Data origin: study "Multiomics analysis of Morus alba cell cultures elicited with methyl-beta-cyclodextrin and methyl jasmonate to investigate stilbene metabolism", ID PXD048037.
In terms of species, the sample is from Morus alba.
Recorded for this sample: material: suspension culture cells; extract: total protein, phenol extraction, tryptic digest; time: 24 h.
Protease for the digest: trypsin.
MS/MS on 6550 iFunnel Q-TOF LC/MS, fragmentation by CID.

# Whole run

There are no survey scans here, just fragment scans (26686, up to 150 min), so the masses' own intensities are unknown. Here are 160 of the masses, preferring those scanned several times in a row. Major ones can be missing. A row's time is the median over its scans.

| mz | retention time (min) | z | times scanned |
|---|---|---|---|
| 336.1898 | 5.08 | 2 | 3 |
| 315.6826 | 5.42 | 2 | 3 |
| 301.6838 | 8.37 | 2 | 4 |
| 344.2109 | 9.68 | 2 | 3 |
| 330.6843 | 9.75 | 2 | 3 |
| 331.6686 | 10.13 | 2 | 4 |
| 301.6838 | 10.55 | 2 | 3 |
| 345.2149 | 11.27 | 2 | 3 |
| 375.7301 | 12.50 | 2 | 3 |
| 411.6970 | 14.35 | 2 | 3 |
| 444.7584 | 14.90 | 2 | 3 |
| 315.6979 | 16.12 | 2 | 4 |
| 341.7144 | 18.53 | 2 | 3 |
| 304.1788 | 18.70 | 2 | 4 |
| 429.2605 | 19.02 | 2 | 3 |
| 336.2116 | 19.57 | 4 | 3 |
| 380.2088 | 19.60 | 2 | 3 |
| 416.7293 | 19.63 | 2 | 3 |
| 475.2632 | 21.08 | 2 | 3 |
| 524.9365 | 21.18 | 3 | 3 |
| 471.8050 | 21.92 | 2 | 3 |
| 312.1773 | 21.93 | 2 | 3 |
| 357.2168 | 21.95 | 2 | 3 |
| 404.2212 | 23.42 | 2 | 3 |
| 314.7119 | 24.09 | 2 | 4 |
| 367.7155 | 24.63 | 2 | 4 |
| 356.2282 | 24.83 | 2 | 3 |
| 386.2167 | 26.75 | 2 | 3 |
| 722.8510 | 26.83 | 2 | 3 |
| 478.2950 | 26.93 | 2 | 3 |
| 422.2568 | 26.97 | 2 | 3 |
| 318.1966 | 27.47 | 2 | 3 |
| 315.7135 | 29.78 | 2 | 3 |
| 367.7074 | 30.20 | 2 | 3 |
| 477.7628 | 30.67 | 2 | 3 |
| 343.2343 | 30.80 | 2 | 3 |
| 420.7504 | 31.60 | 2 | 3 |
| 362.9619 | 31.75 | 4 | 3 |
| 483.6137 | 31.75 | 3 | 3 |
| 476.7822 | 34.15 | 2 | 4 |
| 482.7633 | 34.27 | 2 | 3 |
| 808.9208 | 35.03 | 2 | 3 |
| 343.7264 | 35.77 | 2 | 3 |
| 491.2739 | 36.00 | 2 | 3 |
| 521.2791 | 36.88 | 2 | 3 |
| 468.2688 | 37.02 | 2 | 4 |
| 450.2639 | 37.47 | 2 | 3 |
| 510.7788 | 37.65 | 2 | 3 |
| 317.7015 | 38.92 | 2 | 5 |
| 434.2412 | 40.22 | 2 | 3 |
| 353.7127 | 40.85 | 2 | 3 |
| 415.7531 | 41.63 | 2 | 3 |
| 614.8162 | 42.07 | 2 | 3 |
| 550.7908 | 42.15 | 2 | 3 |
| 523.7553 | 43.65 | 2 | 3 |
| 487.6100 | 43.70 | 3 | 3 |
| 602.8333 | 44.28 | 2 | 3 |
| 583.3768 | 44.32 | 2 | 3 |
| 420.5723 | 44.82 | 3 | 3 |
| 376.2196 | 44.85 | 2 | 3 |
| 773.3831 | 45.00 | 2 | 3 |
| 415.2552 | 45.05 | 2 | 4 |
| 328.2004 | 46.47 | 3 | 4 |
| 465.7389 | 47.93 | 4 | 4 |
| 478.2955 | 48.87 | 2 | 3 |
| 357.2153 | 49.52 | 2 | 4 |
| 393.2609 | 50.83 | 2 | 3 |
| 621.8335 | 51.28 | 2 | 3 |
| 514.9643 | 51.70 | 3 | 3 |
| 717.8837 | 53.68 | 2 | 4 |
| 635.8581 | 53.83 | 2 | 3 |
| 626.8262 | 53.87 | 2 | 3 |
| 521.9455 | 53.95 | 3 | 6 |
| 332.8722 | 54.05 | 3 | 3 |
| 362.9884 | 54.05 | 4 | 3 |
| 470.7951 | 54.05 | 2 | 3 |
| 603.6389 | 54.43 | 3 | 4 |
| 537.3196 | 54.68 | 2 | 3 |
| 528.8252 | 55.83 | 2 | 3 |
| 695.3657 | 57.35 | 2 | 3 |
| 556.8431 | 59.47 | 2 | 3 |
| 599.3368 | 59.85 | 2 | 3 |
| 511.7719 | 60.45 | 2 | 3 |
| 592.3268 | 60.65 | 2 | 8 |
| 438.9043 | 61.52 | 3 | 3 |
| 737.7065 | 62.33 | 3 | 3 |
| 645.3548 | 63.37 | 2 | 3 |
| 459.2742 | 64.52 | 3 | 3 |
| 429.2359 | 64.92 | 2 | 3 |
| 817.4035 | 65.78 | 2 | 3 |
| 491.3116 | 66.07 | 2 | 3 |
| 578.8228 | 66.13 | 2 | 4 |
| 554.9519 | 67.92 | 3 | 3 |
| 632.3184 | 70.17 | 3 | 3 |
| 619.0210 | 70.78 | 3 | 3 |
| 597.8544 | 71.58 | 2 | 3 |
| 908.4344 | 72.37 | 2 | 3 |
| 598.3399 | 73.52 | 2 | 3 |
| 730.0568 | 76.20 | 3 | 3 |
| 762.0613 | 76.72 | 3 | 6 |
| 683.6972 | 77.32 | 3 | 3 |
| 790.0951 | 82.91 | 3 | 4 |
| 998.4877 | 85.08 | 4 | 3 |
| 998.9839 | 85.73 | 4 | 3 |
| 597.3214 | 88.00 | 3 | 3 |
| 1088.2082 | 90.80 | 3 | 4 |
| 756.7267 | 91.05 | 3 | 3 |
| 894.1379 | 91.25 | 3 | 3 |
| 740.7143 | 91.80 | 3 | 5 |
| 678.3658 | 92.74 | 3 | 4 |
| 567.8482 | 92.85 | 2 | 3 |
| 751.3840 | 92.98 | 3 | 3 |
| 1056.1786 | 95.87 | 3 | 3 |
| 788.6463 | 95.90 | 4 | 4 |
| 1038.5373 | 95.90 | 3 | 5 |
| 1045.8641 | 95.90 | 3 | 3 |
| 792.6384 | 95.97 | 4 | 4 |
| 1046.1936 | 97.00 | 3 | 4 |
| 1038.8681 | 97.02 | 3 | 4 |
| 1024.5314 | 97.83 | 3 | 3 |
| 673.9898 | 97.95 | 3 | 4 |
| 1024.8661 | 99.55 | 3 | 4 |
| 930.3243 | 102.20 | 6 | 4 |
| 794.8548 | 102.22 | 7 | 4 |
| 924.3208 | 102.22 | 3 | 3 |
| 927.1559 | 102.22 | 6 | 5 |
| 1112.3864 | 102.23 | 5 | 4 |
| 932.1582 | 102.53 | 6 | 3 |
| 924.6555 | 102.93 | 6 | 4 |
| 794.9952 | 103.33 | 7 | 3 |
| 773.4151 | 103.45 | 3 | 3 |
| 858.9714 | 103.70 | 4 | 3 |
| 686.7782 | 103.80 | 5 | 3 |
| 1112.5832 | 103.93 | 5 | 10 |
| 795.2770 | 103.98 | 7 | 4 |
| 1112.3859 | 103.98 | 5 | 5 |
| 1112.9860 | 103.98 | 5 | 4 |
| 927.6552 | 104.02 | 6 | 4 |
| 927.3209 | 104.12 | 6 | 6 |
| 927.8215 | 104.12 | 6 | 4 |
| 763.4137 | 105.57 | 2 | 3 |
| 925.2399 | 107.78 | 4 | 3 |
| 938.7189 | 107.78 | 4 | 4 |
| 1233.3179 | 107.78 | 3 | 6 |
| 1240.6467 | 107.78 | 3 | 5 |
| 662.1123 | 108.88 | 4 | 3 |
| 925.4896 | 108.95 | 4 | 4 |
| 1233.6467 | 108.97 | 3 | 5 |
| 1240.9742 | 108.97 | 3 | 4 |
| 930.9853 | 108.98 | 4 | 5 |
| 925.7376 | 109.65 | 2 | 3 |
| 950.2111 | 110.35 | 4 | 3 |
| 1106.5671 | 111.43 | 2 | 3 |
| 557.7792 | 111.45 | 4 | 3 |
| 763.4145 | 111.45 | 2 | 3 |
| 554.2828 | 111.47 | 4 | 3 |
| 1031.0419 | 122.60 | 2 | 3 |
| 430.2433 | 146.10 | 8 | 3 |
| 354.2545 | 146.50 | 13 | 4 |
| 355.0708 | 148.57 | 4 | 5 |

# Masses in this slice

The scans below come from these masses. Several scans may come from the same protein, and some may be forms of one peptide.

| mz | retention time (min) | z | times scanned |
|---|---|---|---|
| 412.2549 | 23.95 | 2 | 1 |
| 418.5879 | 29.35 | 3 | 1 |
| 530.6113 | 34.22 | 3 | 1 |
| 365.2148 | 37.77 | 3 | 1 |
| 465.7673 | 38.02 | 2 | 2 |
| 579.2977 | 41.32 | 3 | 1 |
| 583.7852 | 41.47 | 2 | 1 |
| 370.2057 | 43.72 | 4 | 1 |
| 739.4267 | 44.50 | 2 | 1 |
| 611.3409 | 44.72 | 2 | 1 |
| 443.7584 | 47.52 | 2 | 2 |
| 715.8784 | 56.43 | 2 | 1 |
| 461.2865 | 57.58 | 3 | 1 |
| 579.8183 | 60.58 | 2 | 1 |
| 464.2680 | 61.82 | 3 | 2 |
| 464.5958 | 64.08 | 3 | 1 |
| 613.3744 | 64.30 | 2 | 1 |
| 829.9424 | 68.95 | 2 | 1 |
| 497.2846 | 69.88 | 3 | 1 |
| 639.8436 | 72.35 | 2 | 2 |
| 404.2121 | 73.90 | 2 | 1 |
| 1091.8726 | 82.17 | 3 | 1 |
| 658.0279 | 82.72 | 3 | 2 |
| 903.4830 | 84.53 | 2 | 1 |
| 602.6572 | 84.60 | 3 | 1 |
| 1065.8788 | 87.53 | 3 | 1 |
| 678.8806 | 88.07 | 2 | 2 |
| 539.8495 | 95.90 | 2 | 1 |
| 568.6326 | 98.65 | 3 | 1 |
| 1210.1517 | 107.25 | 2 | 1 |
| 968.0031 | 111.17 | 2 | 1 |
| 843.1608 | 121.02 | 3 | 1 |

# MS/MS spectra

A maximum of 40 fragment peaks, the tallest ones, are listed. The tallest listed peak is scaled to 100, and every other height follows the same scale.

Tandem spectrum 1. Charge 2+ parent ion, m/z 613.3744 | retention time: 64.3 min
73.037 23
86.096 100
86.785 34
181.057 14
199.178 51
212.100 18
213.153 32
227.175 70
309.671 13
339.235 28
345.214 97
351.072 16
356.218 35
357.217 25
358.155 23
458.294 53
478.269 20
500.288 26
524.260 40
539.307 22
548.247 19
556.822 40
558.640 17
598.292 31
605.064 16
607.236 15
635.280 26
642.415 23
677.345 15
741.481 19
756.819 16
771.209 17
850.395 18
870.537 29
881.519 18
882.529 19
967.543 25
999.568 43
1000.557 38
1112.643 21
Interpretation: ILEEVALIPTK (99%)
Source protein: 40S ribosomal protein S17-4 (L484_027227, W9S189, Morus notabilis)
Ion assignments: 86.10 -> immonium L/I; 345.21 -> y3; 227.18 -> b2; 458.29 -> y4; 199.18 -> a2; 999.57 -> y9; 556.82 -> y10(2+); 356.22 -> b3; 870.54 -> y8; 500.29 -> y9(2+); 642.42 -> y6; 1112.64 -> y10; 741.48 -> y7; 882.53 -> b8 M+1; 881.52 -> b8

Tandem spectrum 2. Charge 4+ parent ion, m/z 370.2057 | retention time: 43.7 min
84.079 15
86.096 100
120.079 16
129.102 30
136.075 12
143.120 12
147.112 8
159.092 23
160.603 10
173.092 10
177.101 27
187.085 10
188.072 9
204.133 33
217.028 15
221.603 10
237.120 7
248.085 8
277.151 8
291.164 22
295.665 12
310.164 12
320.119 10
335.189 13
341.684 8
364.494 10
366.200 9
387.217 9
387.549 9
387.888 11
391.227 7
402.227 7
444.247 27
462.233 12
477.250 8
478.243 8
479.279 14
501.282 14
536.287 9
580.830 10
Interpretation: KFC[+57.0215]KPNLIWSGK (90%)
Source protein: Phosphoserine aminotransferase (L484_026578, W9SMR2, Morus notabilis)
Ion assignments: 86.10 -> immonium L/I; 204.13 -> y2; 129.10 -> y1-H2O; 159.09 -> immonium W; 291.16 -> y3; 120.08 -> immonium F; 84.08 -> immonium K-NH3; 501.28 -> b8(2+); 295.67 -> y5(2+); 147.11 -> y1

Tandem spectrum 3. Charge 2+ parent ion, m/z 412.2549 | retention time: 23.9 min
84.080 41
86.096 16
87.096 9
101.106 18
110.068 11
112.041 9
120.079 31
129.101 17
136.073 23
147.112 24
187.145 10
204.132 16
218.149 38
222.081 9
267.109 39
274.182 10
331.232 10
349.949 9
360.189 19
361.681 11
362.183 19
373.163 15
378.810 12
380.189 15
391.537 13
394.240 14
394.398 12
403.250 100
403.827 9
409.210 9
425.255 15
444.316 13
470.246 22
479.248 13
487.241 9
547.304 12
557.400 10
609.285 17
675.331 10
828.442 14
Interpretation: EHILLAK (99%)
Source protein: Elongation factor Tu (L484_001831, W9S434, Morus notabilis)
Ion assignments: 403.25 -> precursor-H2O(2+); 84.08 -> immonium K-NH3; 267.11 -> b2; 218.15 -> y2; 147.11 -> y1; 362.18 -> b3-H2O; 101.11 -> immonium K; 129.10 -> y1-H2O; 86.10 -> immonium L/I; 380.19 -> b3; 444.32 -> y4; 557.40 -> y5; 331.23 -> y3

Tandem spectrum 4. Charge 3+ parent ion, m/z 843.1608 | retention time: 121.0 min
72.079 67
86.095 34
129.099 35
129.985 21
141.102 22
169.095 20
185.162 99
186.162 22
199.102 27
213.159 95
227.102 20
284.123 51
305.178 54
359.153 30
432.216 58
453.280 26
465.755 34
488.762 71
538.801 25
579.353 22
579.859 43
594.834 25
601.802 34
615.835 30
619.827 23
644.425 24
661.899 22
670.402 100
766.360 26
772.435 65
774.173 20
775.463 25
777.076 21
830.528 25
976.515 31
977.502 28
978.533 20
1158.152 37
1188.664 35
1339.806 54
Interpretation: VLPAAKPDGEPLPEGLLWLLLTGK (90%)
Source protein: Citrate synthase (L484_016835, W9QEE8, Morus notabilis)
Ion assignments: 670.40 -> y12(2+); 185.16 -> a2; 213.16 -> b2; 72.08 -> immonium V; 772.44 -> y22(3+); 305.18 -> y3; 1339.81 -> y12; 284.12 -> internal-GEP; 1158.15 -> y22(2+); 1188.66 -> b12; 86.10 -> immonium L/I; 775.46 -> y14(2+); 830.53 -> y7; 594.83 -> b12(2+); 644.43 -> y6; 141.10 -> internal-PA-CO; 661.90 -> y12-NH3(2+); 169.10 -> internal-PA; 978.53 -> b10; 227.10 -> internal-EP

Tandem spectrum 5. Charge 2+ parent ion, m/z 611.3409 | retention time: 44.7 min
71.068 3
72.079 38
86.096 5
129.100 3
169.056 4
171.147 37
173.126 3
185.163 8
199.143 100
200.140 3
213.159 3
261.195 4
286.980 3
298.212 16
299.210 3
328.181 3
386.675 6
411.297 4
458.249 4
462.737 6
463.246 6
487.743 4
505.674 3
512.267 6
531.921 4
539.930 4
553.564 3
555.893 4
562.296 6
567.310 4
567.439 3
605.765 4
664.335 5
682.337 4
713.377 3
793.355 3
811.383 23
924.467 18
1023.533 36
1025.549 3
Interpretation: VVVIEDGYTVK (99%)
Source protein: NHL repeat-containing protein 2 (L484_027807, W9RD48, Morus notabilis)
Ion assignments: 199.14 -> b2; 72.08 -> immonium V; 171.15 -> a2; 1023.53 -> y9; 811.38 -> y7; 924.47 -> y8; 298.21 -> b3; 185.16 -> internal-VI-CO; 512.27 -> y9(2+); 462.74 -> y8(2+); 664.34 -> y6-H2O; 86.10 -> immonium L/I; 411.30 -> b4; 682.34 -> y6; 567.31 -> y5; 213.16 -> internal-VI

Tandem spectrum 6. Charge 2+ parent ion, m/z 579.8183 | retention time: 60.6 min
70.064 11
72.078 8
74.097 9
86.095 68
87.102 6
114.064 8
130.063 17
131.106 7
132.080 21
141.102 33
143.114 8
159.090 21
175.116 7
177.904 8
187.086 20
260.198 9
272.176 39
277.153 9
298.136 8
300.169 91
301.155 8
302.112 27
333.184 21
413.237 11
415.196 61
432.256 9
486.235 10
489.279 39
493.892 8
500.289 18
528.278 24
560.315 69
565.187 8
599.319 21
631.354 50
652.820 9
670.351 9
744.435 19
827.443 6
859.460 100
Interpretation: LWDLAAGVSAR (99%)
Source protein: RACK1-like protein (A0A192GQJ1, Morus notabilis)
Ion assignments: 859.46 -> y9; 300.17 -> b2; 560.32 -> y6; 86.10 -> immonium L/I; 415.20 -> b3; 631.35 -> y7; 272.18 -> a2; 489.28 -> y5; 302.11 -> internal-WD; 528.28 -> b4; 159.09 -> immonium W; 599.32 -> b5; 333.18 -> y3; 744.44 -> y8; 500.29 -> a4; 486.24 -> internal-WDLA; 432.26 -> y4; 670.35 -> b6; 72.08 -> immonium V; 175.12 -> y1

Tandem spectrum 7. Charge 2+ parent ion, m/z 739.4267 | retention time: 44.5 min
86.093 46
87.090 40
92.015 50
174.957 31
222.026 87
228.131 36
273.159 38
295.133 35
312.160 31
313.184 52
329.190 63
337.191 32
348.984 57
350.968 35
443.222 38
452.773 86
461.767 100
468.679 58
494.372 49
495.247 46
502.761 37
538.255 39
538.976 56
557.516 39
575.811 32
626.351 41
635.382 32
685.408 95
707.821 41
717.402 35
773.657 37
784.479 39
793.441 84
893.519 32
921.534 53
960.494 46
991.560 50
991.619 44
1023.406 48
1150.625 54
Interpretation: ILSSGVHVVVGTPGR (90%)
Source protein: a variant or close relative of RNA helicase (L484_013471, W9QZE3, Morus notabilis)
Ion assignments: 685.41 -> y7; 329.19 -> y3; 921.53 -> y9; 991.62 -> b10; 626.35 -> y13(2+); 784.48 -> y8

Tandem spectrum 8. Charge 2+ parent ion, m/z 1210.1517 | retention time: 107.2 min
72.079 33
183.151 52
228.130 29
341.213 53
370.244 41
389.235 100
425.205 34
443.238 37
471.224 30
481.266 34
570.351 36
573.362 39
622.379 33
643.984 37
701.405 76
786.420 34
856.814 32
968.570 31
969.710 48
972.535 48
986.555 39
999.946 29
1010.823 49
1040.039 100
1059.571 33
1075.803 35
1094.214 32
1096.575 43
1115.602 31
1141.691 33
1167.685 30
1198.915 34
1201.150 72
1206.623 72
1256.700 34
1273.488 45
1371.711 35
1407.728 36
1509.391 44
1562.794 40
Interpretation: AGVLVGTGMGGLTVFSDGVQALIEK (90%)
Source protein: 3-oxoacyl-[acyl-carrier-protein] synthase (L484_021702, W9S6R3, Morus notabilis)
Ion assignments: 1040.04 -> y21(2+); 389.24 -> y3; 1206.62 -> y11; 1201.15 -> precursor-H2O(2+); 341.21 -> b4; 972.54 -> y9; 1096.58 -> y22(2+); 1562.79 -> b17; 573.36 -> y5; 786.42 -> b9; 1059.57 -> y10; 72.08 -> immonium V; 228.13 -> b3

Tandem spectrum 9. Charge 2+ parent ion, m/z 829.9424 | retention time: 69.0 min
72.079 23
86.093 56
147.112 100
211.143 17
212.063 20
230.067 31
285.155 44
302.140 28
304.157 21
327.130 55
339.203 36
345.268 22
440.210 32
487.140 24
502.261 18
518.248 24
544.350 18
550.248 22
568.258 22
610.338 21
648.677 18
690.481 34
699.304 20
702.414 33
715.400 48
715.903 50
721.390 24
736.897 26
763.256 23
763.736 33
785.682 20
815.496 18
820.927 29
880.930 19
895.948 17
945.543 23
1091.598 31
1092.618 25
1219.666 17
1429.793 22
Interpretation: NDPIQFELGTGQVIK (99%)
Source protein: peptidylprolyl isomerase (L484_015820, W9RP68, Morus notabilis)
Ion assignments: 147.11 -> y1; 86.09 -> immonium L/I; 327.13 -> b3; 715.90 -> y13(2+) M+1; 715.40 -> y13(2+); 285.16 -> internal-GQV; 339.20 -> internal-PIQ; 702.41 -> y7; 440.21 -> b4; 1091.60 -> y10; 820.93 -> precursor-H2O(2+); 72.08 -> immonium V; 1429.79 -> y13; 610.34 -> y11(2+); 212.06 -> b2-H2O; 544.35 -> y5; 815.50 -> y8; 1219.67 -> y11; 211.14 -> internal-PI

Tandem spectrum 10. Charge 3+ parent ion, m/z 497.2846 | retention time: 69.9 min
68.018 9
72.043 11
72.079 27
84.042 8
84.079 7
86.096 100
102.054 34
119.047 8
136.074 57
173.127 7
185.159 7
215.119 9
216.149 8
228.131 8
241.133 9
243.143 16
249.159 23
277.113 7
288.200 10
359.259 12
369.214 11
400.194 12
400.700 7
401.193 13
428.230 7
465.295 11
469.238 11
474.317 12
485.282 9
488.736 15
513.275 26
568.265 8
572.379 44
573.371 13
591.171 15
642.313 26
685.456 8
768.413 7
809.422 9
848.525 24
Interpretation: RENLEYLVNLVK (99%)
Source protein: Putative quinone-oxidoreductase-like protein (L484_015814, W9RLQ1, Morus notabilis)
Ion assignments: 86.10 -> immonium L/I; 136.07 -> immonium Y; 572.38 -> y5; 102.05 -> immonium E; 72.08 -> immonium V; 642.31 -> b5; 513.28 -> b4; 848.53 -> y7; 400.19 -> b3; 359.26 -> y3; 485.28 -> a4; 685.46 -> y6; 228.13 -> internal-NL

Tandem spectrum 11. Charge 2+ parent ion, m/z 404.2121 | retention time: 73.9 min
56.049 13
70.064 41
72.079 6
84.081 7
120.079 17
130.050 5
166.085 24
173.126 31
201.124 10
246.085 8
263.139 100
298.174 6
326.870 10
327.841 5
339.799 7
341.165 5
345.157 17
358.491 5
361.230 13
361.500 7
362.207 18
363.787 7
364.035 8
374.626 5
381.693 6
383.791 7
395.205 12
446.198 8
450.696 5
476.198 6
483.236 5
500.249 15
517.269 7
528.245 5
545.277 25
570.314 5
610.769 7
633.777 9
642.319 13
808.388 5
Interpretation: SLMNVPF (85%) / another sequence or form (15%)
Source protein: Phosphoserine aminotransferase (L484_026578, W9SMR2, Morus notabilis)
Ion assignments: 263.14 -> y2; 70.06 -> immonium P; 173.13 -> a2; 545.28 -> b5; 166.09 -> y1; 362.21 -> y3; 120.08 -> immonium F; 345.16 -> internal-MNV; 642.32 -> b6; 395.21 -> precursor-H2O(2+); 201.12 -> b2; 446.20 -> b4; 72.08 -> immonium V; 528.25 -> b5-NH3

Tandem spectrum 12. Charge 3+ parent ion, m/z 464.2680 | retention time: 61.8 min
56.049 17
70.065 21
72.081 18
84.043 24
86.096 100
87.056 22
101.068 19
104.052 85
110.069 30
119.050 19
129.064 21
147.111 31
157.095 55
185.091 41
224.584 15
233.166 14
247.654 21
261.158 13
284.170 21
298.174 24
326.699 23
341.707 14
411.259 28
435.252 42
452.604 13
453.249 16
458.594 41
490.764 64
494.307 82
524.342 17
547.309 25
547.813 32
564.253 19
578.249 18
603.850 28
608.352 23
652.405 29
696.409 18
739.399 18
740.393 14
Interpretation: SPLLLQMNPIHK (99%)
Source protein: Glutathione S-transferase (L484_002960, W9RU43, Morus notabilis)
Ion assignments: 86.10 -> immonium L/I; 104.05 -> immonium M; 494.31 -> y4; 490.76 -> y8(2+); 157.10 -> a2; 435.25 -> y11(3+); 458.59 -> precursor-NH3(3+); 185.09 -> b2; 547.81 -> y9(2+) M+1; 147.11 -> y1; 110.07 -> immonium H; 652.41 -> b6; 603.85 -> y10(2+); 411.26 -> b4; 547.31 -> y9(2+); 84.04 -> immonium Q-NH3; 298.17 -> b3; 608.35 -> y5; 87.06 -> immonium N; 284.17 -> y2; 70.07 -> immonium P; 247.65 -> y4(2+); 739.40 -> y6; 696.41 -> internal-PLLLQM; 524.34 -> b5

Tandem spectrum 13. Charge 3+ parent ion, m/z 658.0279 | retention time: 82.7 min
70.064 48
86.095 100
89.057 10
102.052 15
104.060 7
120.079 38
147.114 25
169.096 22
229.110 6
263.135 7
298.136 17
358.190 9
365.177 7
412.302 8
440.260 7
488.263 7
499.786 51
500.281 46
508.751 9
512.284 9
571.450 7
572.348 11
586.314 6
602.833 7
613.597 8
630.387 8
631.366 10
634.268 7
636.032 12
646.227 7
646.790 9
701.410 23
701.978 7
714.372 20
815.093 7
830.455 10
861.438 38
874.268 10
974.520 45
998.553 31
Interpretation: KVEVEEFLPAEAAIDAIK (90%)
Source protein: inorganic diphosphatase (L484_026756, W9SD68, Morus notabilis)
Ion assignments: 86.10 -> immonium L/I; 499.79 -> y10(2+); 70.06 -> immonium P; 974.52 -> b8; 861.44 -> b7; 120.08 -> immonium F; 998.55 -> y10; 147.11 -> y1; 701.41 -> y7; 169.10 -> internal-PA; 714.37 -> b6; 830.46 -> y8; 630.39 -> y6

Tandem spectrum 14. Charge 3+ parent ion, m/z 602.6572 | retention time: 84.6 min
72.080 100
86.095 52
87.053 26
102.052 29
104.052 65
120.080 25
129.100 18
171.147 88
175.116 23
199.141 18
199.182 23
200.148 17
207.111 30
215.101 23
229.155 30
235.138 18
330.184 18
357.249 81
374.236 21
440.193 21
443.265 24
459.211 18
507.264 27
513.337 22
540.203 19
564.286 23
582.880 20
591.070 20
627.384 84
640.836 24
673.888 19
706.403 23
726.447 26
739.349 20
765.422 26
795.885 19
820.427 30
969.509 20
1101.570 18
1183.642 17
Interpretation: VVMLYVDMEVNGVPLK (99%)
Source protein: DNA damage-inducible protein 1 (L484_023749, W9RCT4, Morus notabilis)
Ion assignments: 72.08 -> immonium V; 171.15 -> a2; 627.38 -> y6; 357.25 -> y3; 104.05 -> immonium M; 86.10 -> immonium L/I; 820.43 -> b7; 507.26 -> internal-VMLY; 726.45 -> y7; 443.27 -> b4; 215.10 -> internal-VD; 513.34 -> y5; 969.51 -> y9-NH3; 795.89 -> y14-NH3(2+); 330.18 -> b3; 199.14 -> b2; 1101.57 -> y10

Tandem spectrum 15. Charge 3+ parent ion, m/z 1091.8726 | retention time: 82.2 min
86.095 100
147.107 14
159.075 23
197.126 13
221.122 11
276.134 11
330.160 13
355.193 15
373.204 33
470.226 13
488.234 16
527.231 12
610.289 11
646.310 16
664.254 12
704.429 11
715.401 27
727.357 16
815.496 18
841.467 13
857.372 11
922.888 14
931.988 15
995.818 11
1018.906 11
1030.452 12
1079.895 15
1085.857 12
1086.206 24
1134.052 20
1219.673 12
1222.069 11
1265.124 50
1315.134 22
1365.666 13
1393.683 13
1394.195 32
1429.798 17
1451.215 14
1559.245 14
Relative to scan 9, the neutral mass is about 1614.73 Da heavier. The peaks in common include scan 9's y8, y11, y13 and y13(2+).
Interpretation: GTLTDGTVFDSSYDRNDPIQFELGTGQVIK (90%)
Source protein: peptidylprolyl isomerase (L484_015820, W9RP68, Morus notabilis)
Ion assignments: 86.10 -> immonium L/I; 1265.12 -> y22(2+); 373.20 -> b4; 1394.20 -> y25(2+) M+1; 715.40 -> y13(2+); 1086.21 -> precursor-NH3(3+); 159.08 -> b2; 1134.05 -> y20(2+); 815.50 -> y8; 1429.80 -> y13; 727.36 -> b8-H2O; 488.23 -> b5; 646.31 -> b7; 355.19 -> b4-H2O; 922.89 -> b17(2+); 1451.22 -> y26(2+); 1393.68 -> y25(2+); 470.23 -> b5-H2O; 1219.67 -> y11; 1085.86 -> precursor-H2O(3+); 276.13 -> internal-QF

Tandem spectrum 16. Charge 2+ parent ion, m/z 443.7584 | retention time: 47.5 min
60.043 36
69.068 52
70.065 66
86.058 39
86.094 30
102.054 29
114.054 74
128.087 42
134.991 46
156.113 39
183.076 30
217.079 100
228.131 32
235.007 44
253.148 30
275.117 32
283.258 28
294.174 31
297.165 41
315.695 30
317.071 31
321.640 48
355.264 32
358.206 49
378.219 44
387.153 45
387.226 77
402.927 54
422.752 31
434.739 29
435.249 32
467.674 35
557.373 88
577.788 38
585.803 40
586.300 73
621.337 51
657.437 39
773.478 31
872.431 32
Interpretation: [+42.0106]-ASEGLVLR (85%) / another sequence or form (15%)
Source protein: a variant or close relative of RACK1-like protein (A0A192GQJ1, Morus notabilis)
Ion assignments: 557.37 -> y5; 387.23 -> y7(2+); 114.05 -> b1; 387.15 -> b4; 378.22 -> y7-H2O(2+); 60.04 -> immonium S; 183.08 -> b2-H2O; 86.09 -> immonium L/I; 102.05 -> immonium E

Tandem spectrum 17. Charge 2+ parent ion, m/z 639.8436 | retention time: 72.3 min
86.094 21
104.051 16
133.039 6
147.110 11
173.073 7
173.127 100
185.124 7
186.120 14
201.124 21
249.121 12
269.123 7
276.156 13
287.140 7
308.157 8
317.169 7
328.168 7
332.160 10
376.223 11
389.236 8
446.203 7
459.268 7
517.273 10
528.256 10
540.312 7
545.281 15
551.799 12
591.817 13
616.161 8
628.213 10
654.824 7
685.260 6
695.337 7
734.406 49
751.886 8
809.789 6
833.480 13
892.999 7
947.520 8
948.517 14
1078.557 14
Against scan 11, this peptide measures about 471.26 Da heavier. The peaks in common include scan 11's b2, b4 and b5. Moved by the same mass: that scan's y2 to 734.41 (y6 here), y3 to 833.48 (y7 here).
Interpretation: SLMNVPFTLEK (99%)
Source protein: Phosphoserine aminotransferase (L484_026578, W9SMR2, Morus notabilis)
Ion assignments: 173.13 -> a2; 734.41 -> y6; 86.09 -> immonium L/I; 201.12 -> b2; 104.05 -> immonium M; 545.28 -> b5; 1078.56 -> y9; 276.16 -> y2; 833.48 -> y7; 249.12 -> internal-FT; 147.11 -> y1; 528.26 -> b5-NH3; 332.16 -> b3; 389.24 -> y3; 947.52 -> y8; 446.20 -> b4

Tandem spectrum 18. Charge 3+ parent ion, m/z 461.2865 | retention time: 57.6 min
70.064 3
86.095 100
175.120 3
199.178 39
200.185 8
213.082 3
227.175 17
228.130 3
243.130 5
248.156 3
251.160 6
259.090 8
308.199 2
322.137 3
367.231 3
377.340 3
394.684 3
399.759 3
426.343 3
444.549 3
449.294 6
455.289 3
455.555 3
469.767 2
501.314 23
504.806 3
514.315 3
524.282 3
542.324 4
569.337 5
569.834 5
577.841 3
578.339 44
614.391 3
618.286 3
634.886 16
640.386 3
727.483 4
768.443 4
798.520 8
Relative to scan 1, this peptide measures about 156.10 Da heavier. Recurring here: that scan's b2. Moved by the same mass, divided by the ion's charge: that scan's y3 to 501.31 (y4 here), y4 to 614.39 (y5 here), y6 to 798.52 (y7 here), y9(2+) to 578.34 (y10(2+) here), y10(2+) to 634.89 (y11(2+) here).
Interpretation: ILEEVALIPTKR (99%)
Source protein: 40S ribosomal protein S17-4 (L484_027227, W9S189, Morus notabilis)
Ion assignments: 86.10 -> immonium L/I; 578.34 -> y10(2+); 199.18 -> a2; 501.31 -> y4; 227.18 -> b2; 634.89 -> y11(2+); 259.09 -> internal-EE; 798.52 -> y7; 251.16 -> y4(2+); 449.29 -> y8(2+); 569.83 -> y10-NH3(2+); 569.34 -> y10-H2O(2+); 727.48 -> y6; 768.44 -> b7; 399.76 -> y7(2+); 614.39 -> y5; 70.06 -> immonium P; 455.29 -> precursor-H2O(3+); 175.12 -> y1; 504.81 -> y9-H2O(2+)

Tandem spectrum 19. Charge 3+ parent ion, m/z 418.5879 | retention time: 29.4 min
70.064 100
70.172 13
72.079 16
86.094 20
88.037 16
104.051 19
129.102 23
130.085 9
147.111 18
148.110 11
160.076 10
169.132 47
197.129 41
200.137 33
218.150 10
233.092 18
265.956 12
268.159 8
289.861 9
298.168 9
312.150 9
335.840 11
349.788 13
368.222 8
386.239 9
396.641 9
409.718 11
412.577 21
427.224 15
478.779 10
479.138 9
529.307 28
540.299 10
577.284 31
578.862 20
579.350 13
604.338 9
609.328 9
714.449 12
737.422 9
Interpretation: PVTEITVKPAAK (99%)
Source protein: Patellin-3 (L484_008304, W9RNQ0, Morus notabilis)
Ion assignments: 70.06 -> immonium P; 169.13 -> a2; 197.13 -> b2; 200.14 -> y2-H2O; 529.31 -> y10(2+); 129.10 -> y1-H2O; 412.58 -> precursor-H2O(3+); 86.09 -> immonium L/I; 147.11 -> y1; 72.08 -> immonium V; 427.22 -> b4; 714.45 -> y7; 540.30 -> b5; 218.15 -> y2; 386.24 -> y4; 130.09 -> y1-NH3

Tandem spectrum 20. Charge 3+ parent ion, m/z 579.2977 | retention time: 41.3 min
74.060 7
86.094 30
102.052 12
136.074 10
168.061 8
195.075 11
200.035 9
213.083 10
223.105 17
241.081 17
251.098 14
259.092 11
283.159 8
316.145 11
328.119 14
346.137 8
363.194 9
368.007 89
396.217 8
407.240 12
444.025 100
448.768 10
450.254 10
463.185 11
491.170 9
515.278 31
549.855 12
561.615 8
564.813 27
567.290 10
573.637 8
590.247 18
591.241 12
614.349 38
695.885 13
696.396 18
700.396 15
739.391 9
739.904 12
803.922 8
Interpretation: EESYVVSELPEAQKK (99%)
Source protein: Patellin-3 (L484_008304, W9RNQ0, Morus notabilis)
Ion assignments: 614.35 -> y11(2+); 515.28 -> y9(2+); 86.09 -> immonium L/I; 564.81 -> y10(2+); 590.25 -> b5-H2O; 241.08 -> b2-H2O; 700.40 -> y6; 328.12 -> b3-H2O; 695.89 -> y12(2+); 407.24 -> y7(2+); 259.09 -> b2; 136.07 -> immonium Y; 739.39 -> y13(2+); 491.17 -> b4-H2O; 803.92 -> y14(2+); 74.06 -> y1(2+)

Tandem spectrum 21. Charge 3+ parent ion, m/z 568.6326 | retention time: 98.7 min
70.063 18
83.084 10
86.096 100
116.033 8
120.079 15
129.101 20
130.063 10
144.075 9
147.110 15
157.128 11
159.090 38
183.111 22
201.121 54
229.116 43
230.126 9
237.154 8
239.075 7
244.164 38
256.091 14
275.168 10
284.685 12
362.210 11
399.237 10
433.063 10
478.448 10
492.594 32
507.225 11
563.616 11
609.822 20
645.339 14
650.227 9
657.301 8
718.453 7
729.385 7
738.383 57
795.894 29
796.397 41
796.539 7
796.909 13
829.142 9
Interpretation: LDWADTFHLFTLPK (99%)
Source protein: Protein SRG1 (L484_015629, W9QY27, Morus notabilis)
Ion assignments: 86.10 -> immonium L/I; 738.38 -> y12(2+); 201.12 -> a2; 229.12 -> b2; 796.40 -> y13(2+) M+1; 244.16 -> y2; 159.09 -> immonium W; 795.89 -> y13(2+); 609.82 -> y10(2+); 129.10 -> y1-H2O; 70.06 -> immonium P; 120.08 -> immonium F; 147.11 -> y1; 645.34 -> y11(2+); 729.39 -> y12-H2O(2+); 718.45 -> y6

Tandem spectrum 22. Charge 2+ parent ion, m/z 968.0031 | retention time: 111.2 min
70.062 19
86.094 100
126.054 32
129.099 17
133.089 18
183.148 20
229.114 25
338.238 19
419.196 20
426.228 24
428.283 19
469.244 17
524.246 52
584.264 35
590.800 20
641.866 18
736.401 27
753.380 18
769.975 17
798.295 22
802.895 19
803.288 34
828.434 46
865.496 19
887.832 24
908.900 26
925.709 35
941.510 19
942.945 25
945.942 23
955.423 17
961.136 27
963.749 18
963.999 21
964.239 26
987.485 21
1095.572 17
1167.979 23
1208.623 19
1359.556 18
Interpretation: FYNVVIEELPSNVADLL (60%) / another sequence or form (40%)
Source protein: a variant or close relative of RNA helicase (L484_013471, W9QZE3, Morus notabilis), if the peptide is right
Ion assignments: 86.09 -> immonium L/I; 524.25 -> b4; 828.43 -> y8; 584.26 -> internal-PSNVAD; 736.40 -> b6; 469.24 -> internal-PSNVA

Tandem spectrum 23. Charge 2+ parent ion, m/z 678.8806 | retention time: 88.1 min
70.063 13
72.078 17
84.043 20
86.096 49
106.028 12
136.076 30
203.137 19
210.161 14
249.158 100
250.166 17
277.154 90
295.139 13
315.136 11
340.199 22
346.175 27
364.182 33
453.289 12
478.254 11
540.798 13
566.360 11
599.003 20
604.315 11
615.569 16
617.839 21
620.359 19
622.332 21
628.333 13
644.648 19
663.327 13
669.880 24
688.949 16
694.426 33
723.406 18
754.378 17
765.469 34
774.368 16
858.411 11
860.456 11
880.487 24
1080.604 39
Interpretation: LYSLDAGAIIHAL (99%)
Source protein: RACK1-like protein (A0A192GQJ1, Morus notabilis)
Ion assignments: 249.16 -> a2; 277.15 -> b2; 86.10 -> immonium L/I; 1080.60 -> y11; 765.47 -> y8; 364.18 -> b3; 694.43 -> y7; 136.08 -> immonium Y; 346.18 -> b3-H2O; 669.88 -> precursor-H2O(2+); 880.49 -> y9; 340.20 -> y3; 622.33 -> y12(2+); 203.14 -> y2; 540.80 -> y11(2+); 663.33 -> b6; 453.29 -> y4; 604.32 -> b12-H2O(2+); 566.36 -> y5

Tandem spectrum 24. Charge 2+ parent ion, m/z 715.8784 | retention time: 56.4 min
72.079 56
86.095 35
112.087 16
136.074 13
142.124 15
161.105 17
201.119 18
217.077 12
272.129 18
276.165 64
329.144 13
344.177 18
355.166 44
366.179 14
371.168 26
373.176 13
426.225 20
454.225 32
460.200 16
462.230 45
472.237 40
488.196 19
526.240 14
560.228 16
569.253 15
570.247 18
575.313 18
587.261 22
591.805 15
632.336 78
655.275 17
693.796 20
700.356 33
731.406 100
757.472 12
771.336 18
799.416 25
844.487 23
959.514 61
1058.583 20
Interpretation: VGDTVDIVGLGETR (99%)
Source protein: Elongation factor Tu (L484_001831, W9S434, Morus notabilis)
Ion assignments: 731.41 -> y7; 632.34 -> y6; 276.17 -> y2; 959.51 -> y9; 72.08 -> immonium V; 462.23 -> y4; 355.17 -> b4-H2O; 472.24 -> b5; 86.10 -> immonium L/I; 700.36 -> b7; 454.23 -> b5-H2O; 799.42 -> b8; 844.49 -> y8; 587.26 -> b6; 1058.58 -> y10; 272.13 -> b3; 575.31 -> y5; 112.09 -> immonium R-NH3; 569.25 -> b6-H2O; 373.18 -> b4

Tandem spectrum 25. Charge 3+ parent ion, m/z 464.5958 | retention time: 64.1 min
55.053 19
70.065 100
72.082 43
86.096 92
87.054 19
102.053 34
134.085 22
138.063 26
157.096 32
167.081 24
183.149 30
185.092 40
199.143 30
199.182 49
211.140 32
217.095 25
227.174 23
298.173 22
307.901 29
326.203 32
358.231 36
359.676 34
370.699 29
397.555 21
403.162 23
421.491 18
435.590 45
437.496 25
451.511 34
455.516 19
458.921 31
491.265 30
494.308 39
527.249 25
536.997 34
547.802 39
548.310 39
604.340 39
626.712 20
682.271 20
Interpretation: not identified

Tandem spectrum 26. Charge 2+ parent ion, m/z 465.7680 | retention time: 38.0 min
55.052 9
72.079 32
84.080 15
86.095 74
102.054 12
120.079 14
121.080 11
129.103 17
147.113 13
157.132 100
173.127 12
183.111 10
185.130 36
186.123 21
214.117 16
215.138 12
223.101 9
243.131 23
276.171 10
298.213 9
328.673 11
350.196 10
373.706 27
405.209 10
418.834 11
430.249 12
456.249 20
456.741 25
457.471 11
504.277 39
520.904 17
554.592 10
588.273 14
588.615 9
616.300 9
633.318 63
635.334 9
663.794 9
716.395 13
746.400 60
Interpretation: ALLEVETR (99%)
Source protein: DNA damage-inducible protein 1 (L484_023749, W9RCT4, Morus notabilis)
Ion assignments: 157.13 -> a2; 86.10 -> immonium L/I; 633.32 -> y5; 746.40 -> y6; 504.28 -> y4; 185.13 -> b2; 72.08 -> immonium V; 373.71 -> y6(2+); 430.25 -> y7(2+); 102.05 -> immonium E; 405.21 -> y3; 616.30 -> y5-NH3; 298.21 -> b3

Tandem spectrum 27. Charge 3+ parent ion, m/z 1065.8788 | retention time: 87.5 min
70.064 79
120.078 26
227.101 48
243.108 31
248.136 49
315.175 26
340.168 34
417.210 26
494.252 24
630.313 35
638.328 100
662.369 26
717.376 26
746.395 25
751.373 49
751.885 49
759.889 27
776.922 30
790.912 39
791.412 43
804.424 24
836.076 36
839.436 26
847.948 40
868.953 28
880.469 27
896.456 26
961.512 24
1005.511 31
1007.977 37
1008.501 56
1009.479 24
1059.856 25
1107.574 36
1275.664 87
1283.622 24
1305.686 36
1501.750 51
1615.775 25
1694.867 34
Interpretation: AITTGWLHPTINQFNPEPAVDFDTVANVK (90%)
Source protein: 3-oxoacyl-[acyl-carrier-protein] synthase (L484_021702, W9S6R3, Morus notabilis)
Ion assignments: 638.33 -> y12(2+); 1275.66 -> y12; 70.06 -> immonium P; 1008.50 -> y9; 1501.75 -> y14; 751.37 -> y14(2+); 227.10 -> internal-PE; 791.41 -> b14(2+) M+1; 847.95 -> b15(2+); 790.91 -> b14(2+); 1107.57 -> y10; 1305.69 -> b12; 630.31 -> b6; 1694.87 -> b15; 243.11 -> internal-NQ; 880.47 -> b8; 896.46 -> b16(2+); 717.38 -> b13(2+); 120.08 -> immonium F; 839.44 -> b15-NH3(2+); 1059.86 -> precursor-H2O(3+); 1615.78 -> y15; 746.40 -> y7; 1283.62 -> y23(2+); 494.25 -> internal-GWLH

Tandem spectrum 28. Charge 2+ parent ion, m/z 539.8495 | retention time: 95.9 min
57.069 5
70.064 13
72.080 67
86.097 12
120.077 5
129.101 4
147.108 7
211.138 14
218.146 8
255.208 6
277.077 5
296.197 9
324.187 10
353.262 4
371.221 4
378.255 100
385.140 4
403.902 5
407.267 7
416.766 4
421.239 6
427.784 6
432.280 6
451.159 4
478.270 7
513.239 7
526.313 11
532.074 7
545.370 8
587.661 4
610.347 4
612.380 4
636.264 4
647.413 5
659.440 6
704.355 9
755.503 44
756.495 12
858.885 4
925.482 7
Interpretation: [-17.0265]-QLVPLLTIAK (99%)
Source protein: Putative quinone-oxidoreductase-like protein (L484_015814, W9RLQ1, Morus notabilis)
Ion assignments: 378.26 -> y7(2+); 72.08 -> immonium V; 755.50 -> y7; 70.06 -> immonium P; 86.10 -> immonium L/I; 324.19 -> b3; 296.20 -> a3; 218.15 -> y2; 545.37 -> y5; 421.24 -> b4; 432.28 -> y4; 427.78 -> y8(2+); 647.41 -> b6; 129.10 -> y1-H2O

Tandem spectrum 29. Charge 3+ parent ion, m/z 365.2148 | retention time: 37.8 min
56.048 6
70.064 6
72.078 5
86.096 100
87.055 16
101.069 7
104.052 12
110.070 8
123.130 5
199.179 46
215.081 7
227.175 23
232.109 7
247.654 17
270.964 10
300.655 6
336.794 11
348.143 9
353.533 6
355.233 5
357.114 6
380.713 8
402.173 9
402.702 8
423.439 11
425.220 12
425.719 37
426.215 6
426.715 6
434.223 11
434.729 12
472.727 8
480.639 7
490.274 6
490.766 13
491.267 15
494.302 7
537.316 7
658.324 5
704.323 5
Compared with scan 12, this peptide measures about 297.16 Da lighter. Shared peaks include that scan's y4, y4(2+) and y8(2+).
Interpretation: LLQMNPIHK (70%) / another sequence or form (30%)
Source protein: Glutathione S-transferase (L484_002960, W9RU43, Morus notabilis), if the peptide is right
Ion assignments: 86.10 -> immonium L/I; 199.18 -> a2; 425.72 -> y7-NH3(2+); 227.18 -> b2; 247.65 -> y4(2+); 87.06 -> immonium N; 491.27 -> y8(2+) M+1; 490.77 -> y8(2+); 434.73 -> y7(2+) M+1; 104.05 -> immonium M; 434.22 -> y7(2+); 110.07 -> immonium H; 494.30 -> y4; 101.07 -> immonium Q; 70.06 -> immonium P; 355.23 -> b3

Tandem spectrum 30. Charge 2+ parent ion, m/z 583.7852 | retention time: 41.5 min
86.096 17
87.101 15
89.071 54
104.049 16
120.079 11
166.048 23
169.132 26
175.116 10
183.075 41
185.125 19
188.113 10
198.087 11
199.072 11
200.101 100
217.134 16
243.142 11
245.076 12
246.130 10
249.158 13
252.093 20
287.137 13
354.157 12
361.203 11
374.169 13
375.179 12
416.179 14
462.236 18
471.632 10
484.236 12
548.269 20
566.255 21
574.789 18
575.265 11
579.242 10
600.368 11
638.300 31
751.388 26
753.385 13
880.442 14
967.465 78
Interpretation: AQSELYNWR (99%)
Source protein: Phosphoserine aminotransferase (L484_026578, W9SMR2, Morus notabilis)
Ion assignments: 200.10 -> b2; 967.47 -> y7; 183.08 -> b2-NH3; 638.30 -> y4; 751.39 -> y5; 548.27 -> y8(2+); 574.79 -> precursor-H2O(2+); 86.10 -> immonium L/I; 416.18 -> b4; 880.44 -> y6; 287.14 -> b3; 484.24 -> y7(2+); 361.20 -> y2; 575.27 -> precursor-NH3(2+); 175.12 -> y1

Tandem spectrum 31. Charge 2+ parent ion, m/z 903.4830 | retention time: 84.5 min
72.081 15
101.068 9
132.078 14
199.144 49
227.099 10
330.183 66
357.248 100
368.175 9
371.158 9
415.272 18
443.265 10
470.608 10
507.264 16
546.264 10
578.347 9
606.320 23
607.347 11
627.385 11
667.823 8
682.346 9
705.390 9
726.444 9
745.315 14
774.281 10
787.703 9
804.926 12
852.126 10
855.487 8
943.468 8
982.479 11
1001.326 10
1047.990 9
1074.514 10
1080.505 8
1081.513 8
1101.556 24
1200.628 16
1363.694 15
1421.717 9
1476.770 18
Same neutral mass as scan 14, at another charge and at about the same time. Shared peaks include scan 14's b2, b3, b4, y3, y6, y7 and y10.
Interpretation: VVMLYVDMEVNGVPLK (99%)
Source protein: DNA damage-inducible protein 1 (L484_023749, W9RCT4, Morus notabilis)
Ion assignments: 357.25 -> y3; 330.18 -> b3; 199.14 -> b2; 1101.56 -> y10; 606.32 -> b5; 415.27 -> a4; 1476.77 -> y13; 1200.63 -> y11; 507.26 -> internal-VMLY; 1363.69 -> y12; 72.08 -> immonium V; 627.39 -> y6; 443.27 -> b4; 682.35 -> y12(2+); 705.39 -> b6; 726.44 -> y7; 1081.51 -> b9 M+1; 1080.51 -> b9; 855.49 -> y8

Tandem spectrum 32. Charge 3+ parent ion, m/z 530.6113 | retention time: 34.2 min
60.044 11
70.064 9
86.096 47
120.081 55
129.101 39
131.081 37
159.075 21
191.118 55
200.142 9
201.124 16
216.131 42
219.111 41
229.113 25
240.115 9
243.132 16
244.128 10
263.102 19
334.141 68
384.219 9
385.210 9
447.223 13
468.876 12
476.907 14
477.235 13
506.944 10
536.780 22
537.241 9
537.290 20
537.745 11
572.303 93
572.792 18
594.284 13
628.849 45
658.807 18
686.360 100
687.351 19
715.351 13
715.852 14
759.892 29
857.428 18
Interpretation: AFDLASKPEGAGTPTK (90%)
Source protein: NAD(P)-binding domain-containing protein (L484_021269, W9SIH0, Morus notabilis)
Ion assignments: 686.36 -> y14(2+); 572.30 -> y12(2+); 334.14 -> b3; 191.12 -> a2; 120.08 -> immonium F; 86.10 -> immonium L/I; 628.85 -> y13(2+); 219.11 -> b2; 129.10 -> y1-H2O; 131.08 -> internal-AS-CO; 759.89 -> y15(2+); 536.78 -> y11(2+); 159.08 -> internal-AS; 263.10 -> internal-FD; 857.43 -> y9; 572.79 -> b12(2+); 447.22 -> b4; 60.04 -> immonium S; 70.06 -> immonium P

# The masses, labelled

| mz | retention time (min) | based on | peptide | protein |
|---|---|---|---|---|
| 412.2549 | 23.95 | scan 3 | EHILLAK | Elongation factor Tu (W9S434) |
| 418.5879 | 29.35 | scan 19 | PVTEITVKPAAK | Patellin-3 (W9RNQ0) |
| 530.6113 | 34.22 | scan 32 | AFDLASKPEGAGTPTK | NAD(P)-binding domain-containing protein (W9SIH0) |
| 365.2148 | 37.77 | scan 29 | LLQMNPIHK (uncertain) | Glutathione S-transferase (W9RU43), if the peptide is right |
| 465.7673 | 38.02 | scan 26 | ALLEVETR | DNA damage-inducible protein 1 (W9RCT4) |
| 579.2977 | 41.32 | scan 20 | EESYVVSELPEAQKK | Patellin-3 (W9RNQ0) |
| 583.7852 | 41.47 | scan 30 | AQSELYNWR | Phosphoserine aminotransferase (W9SMR2) |
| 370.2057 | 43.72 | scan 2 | KFC[+57.0215]KPNLIWSGK | Phosphoserine aminotransferase (W9SMR2) |
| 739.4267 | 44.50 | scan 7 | ILSSGVHVVVGTPGR | a variant or close relative of RNA helicase (W9QZE3) |
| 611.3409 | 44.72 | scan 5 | VVVIEDGYTVK | NHL repeat-containing protein 2 (W9RD48) |
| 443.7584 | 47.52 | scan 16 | [+42.0106]-ASEGLVLR | a variant or close relative of RACK1-like protein (A0A192GQJ1) |
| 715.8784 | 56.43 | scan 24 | VGDTVDIVGLGETR | Elongation factor Tu (W9S434) |
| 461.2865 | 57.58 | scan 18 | ILEEVALIPTKR | 40S ribosomal protein S17-4 (W9S189) |
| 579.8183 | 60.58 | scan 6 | LWDLAAGVSAR | RACK1-like protein (A0A192GQJ1) |
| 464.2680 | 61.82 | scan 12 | SPLLLQMNPIHK | Glutathione S-transferase (W9RU43) |
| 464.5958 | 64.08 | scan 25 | unlabelled | - |
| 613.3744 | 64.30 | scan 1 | ILEEVALIPTK | 40S ribosomal protein S17-4 (W9S189) |
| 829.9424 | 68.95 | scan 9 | NDPIQFELGTGQVIK | peptidylprolyl isomerase (W9RP68) |
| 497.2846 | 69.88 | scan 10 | RENLEYLVNLVK | Putative quinone-oxidoreductase-like protein (W9RLQ1) |
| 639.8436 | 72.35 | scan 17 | SLMNVPFTLEK | Phosphoserine aminotransferase (W9SMR2) |
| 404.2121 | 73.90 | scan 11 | SLMNVPF | Phosphoserine aminotransferase (W9SMR2) |
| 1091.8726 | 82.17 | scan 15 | GTLTDGTVFDSSYDRNDPIQFELGTGQVIK | peptidylprolyl isomerase (W9RP68) |
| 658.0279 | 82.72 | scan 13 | KVEVEEFLPAEAAIDAIK | inorganic diphosphatase (W9SD68) |
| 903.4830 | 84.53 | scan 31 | VVMLYVDMEVNGVPLK | DNA damage-inducible protein 1 (W9RCT4) |
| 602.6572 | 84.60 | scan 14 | VVMLYVDMEVNGVPLK | DNA damage-inducible protein 1 (W9RCT4) |
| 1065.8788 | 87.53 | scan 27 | AITTGWLHPTINQFNPEPAVDFDTVANVK | 3-oxoacyl-[acyl-carrier-protein] synthase (W9S6R3) |
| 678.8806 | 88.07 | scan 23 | LYSLDAGAIIHAL | RACK1-like protein (A0A192GQJ1) |
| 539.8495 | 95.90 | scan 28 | [-17.0265]-QLVPLLTIAK | Putative quinone-oxidoreductase-like protein (W9RLQ1) |
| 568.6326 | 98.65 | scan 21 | LDWADTFHLFTLPK | Protein SRG1 (W9QY27) |
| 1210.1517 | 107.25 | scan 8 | AGVLVGTGMGGLTVFSDGVQALIEK | 3-oxoacyl-[acyl-carrier-protein] synthase (W9S6R3) |
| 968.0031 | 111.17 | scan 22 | FYNVVIEELPSNVADLL (uncertain) | a variant or close relative of RNA helicase (W9QZE3), if the peptide is right |
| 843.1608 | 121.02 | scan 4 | VLPAAKPDGEPLPEGLLWLLLTGK | Citrate synthase (W9QEE8) |

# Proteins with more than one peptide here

- Scans 1 and 18: 2 peptides of 40S ribosomal protein S17-4 (L484_027227, W9S189, Morus notabilis). These scans cover residues 34-45 of its 174 residues.
- Scans 2, 11, 17 and 30: 4 peptides of Phosphoserine aminotransferase (L484_026578, W9SMR2, Morus notabilis). These scans cover residues 83-91, 173-184 and 356-366 of its 422 residues.
- Scans 3 and 24: 2 peptides of Elongation factor Tu (L484_001831, W9S434, Morus notabilis). These scans cover residues 190-196 and 321-334 of its 481 residues.
- Scans 6, 16 and 23: 3 peptides of RACK1-like protein (A0A192GQJ1, Morus notabilis) or of its close relatives.
- Scans 8 and 27: 2 peptides of 3-oxoacyl-[acyl-carrier-protein] synthase (L484_021702, W9S6R3, Morus notabilis). These scans cover residues 159-183 and 400-428 of its 457 residues.
- Scans 9 and 15: 2 peptides of peptidylprolyl isomerase (L484_015820, W9RP68, Morus notabilis). These scans cover residues 59-88 of its 152 residues.
- Scans 10 and 28: 2 peptides of Putative quinone-oxidoreductase-like protein (L484_015814, W9RLQ1, Morus notabilis). These scans cover residues 277-298 of its 335 residues.
- Scans 14, 26 and 31: 2 peptides of DNA damage-inducible protein 1 (L484_023749, W9RCT4, Morus notabilis). These scans cover residues 28-35 and 194-209 of its 475 residues.
- Scans 19 and 20: 2 peptides of Patellin-3 (L484_008304, W9RNQ0, Morus notabilis). These scans cover residues 89-103 and 531-542 of its 635 residues.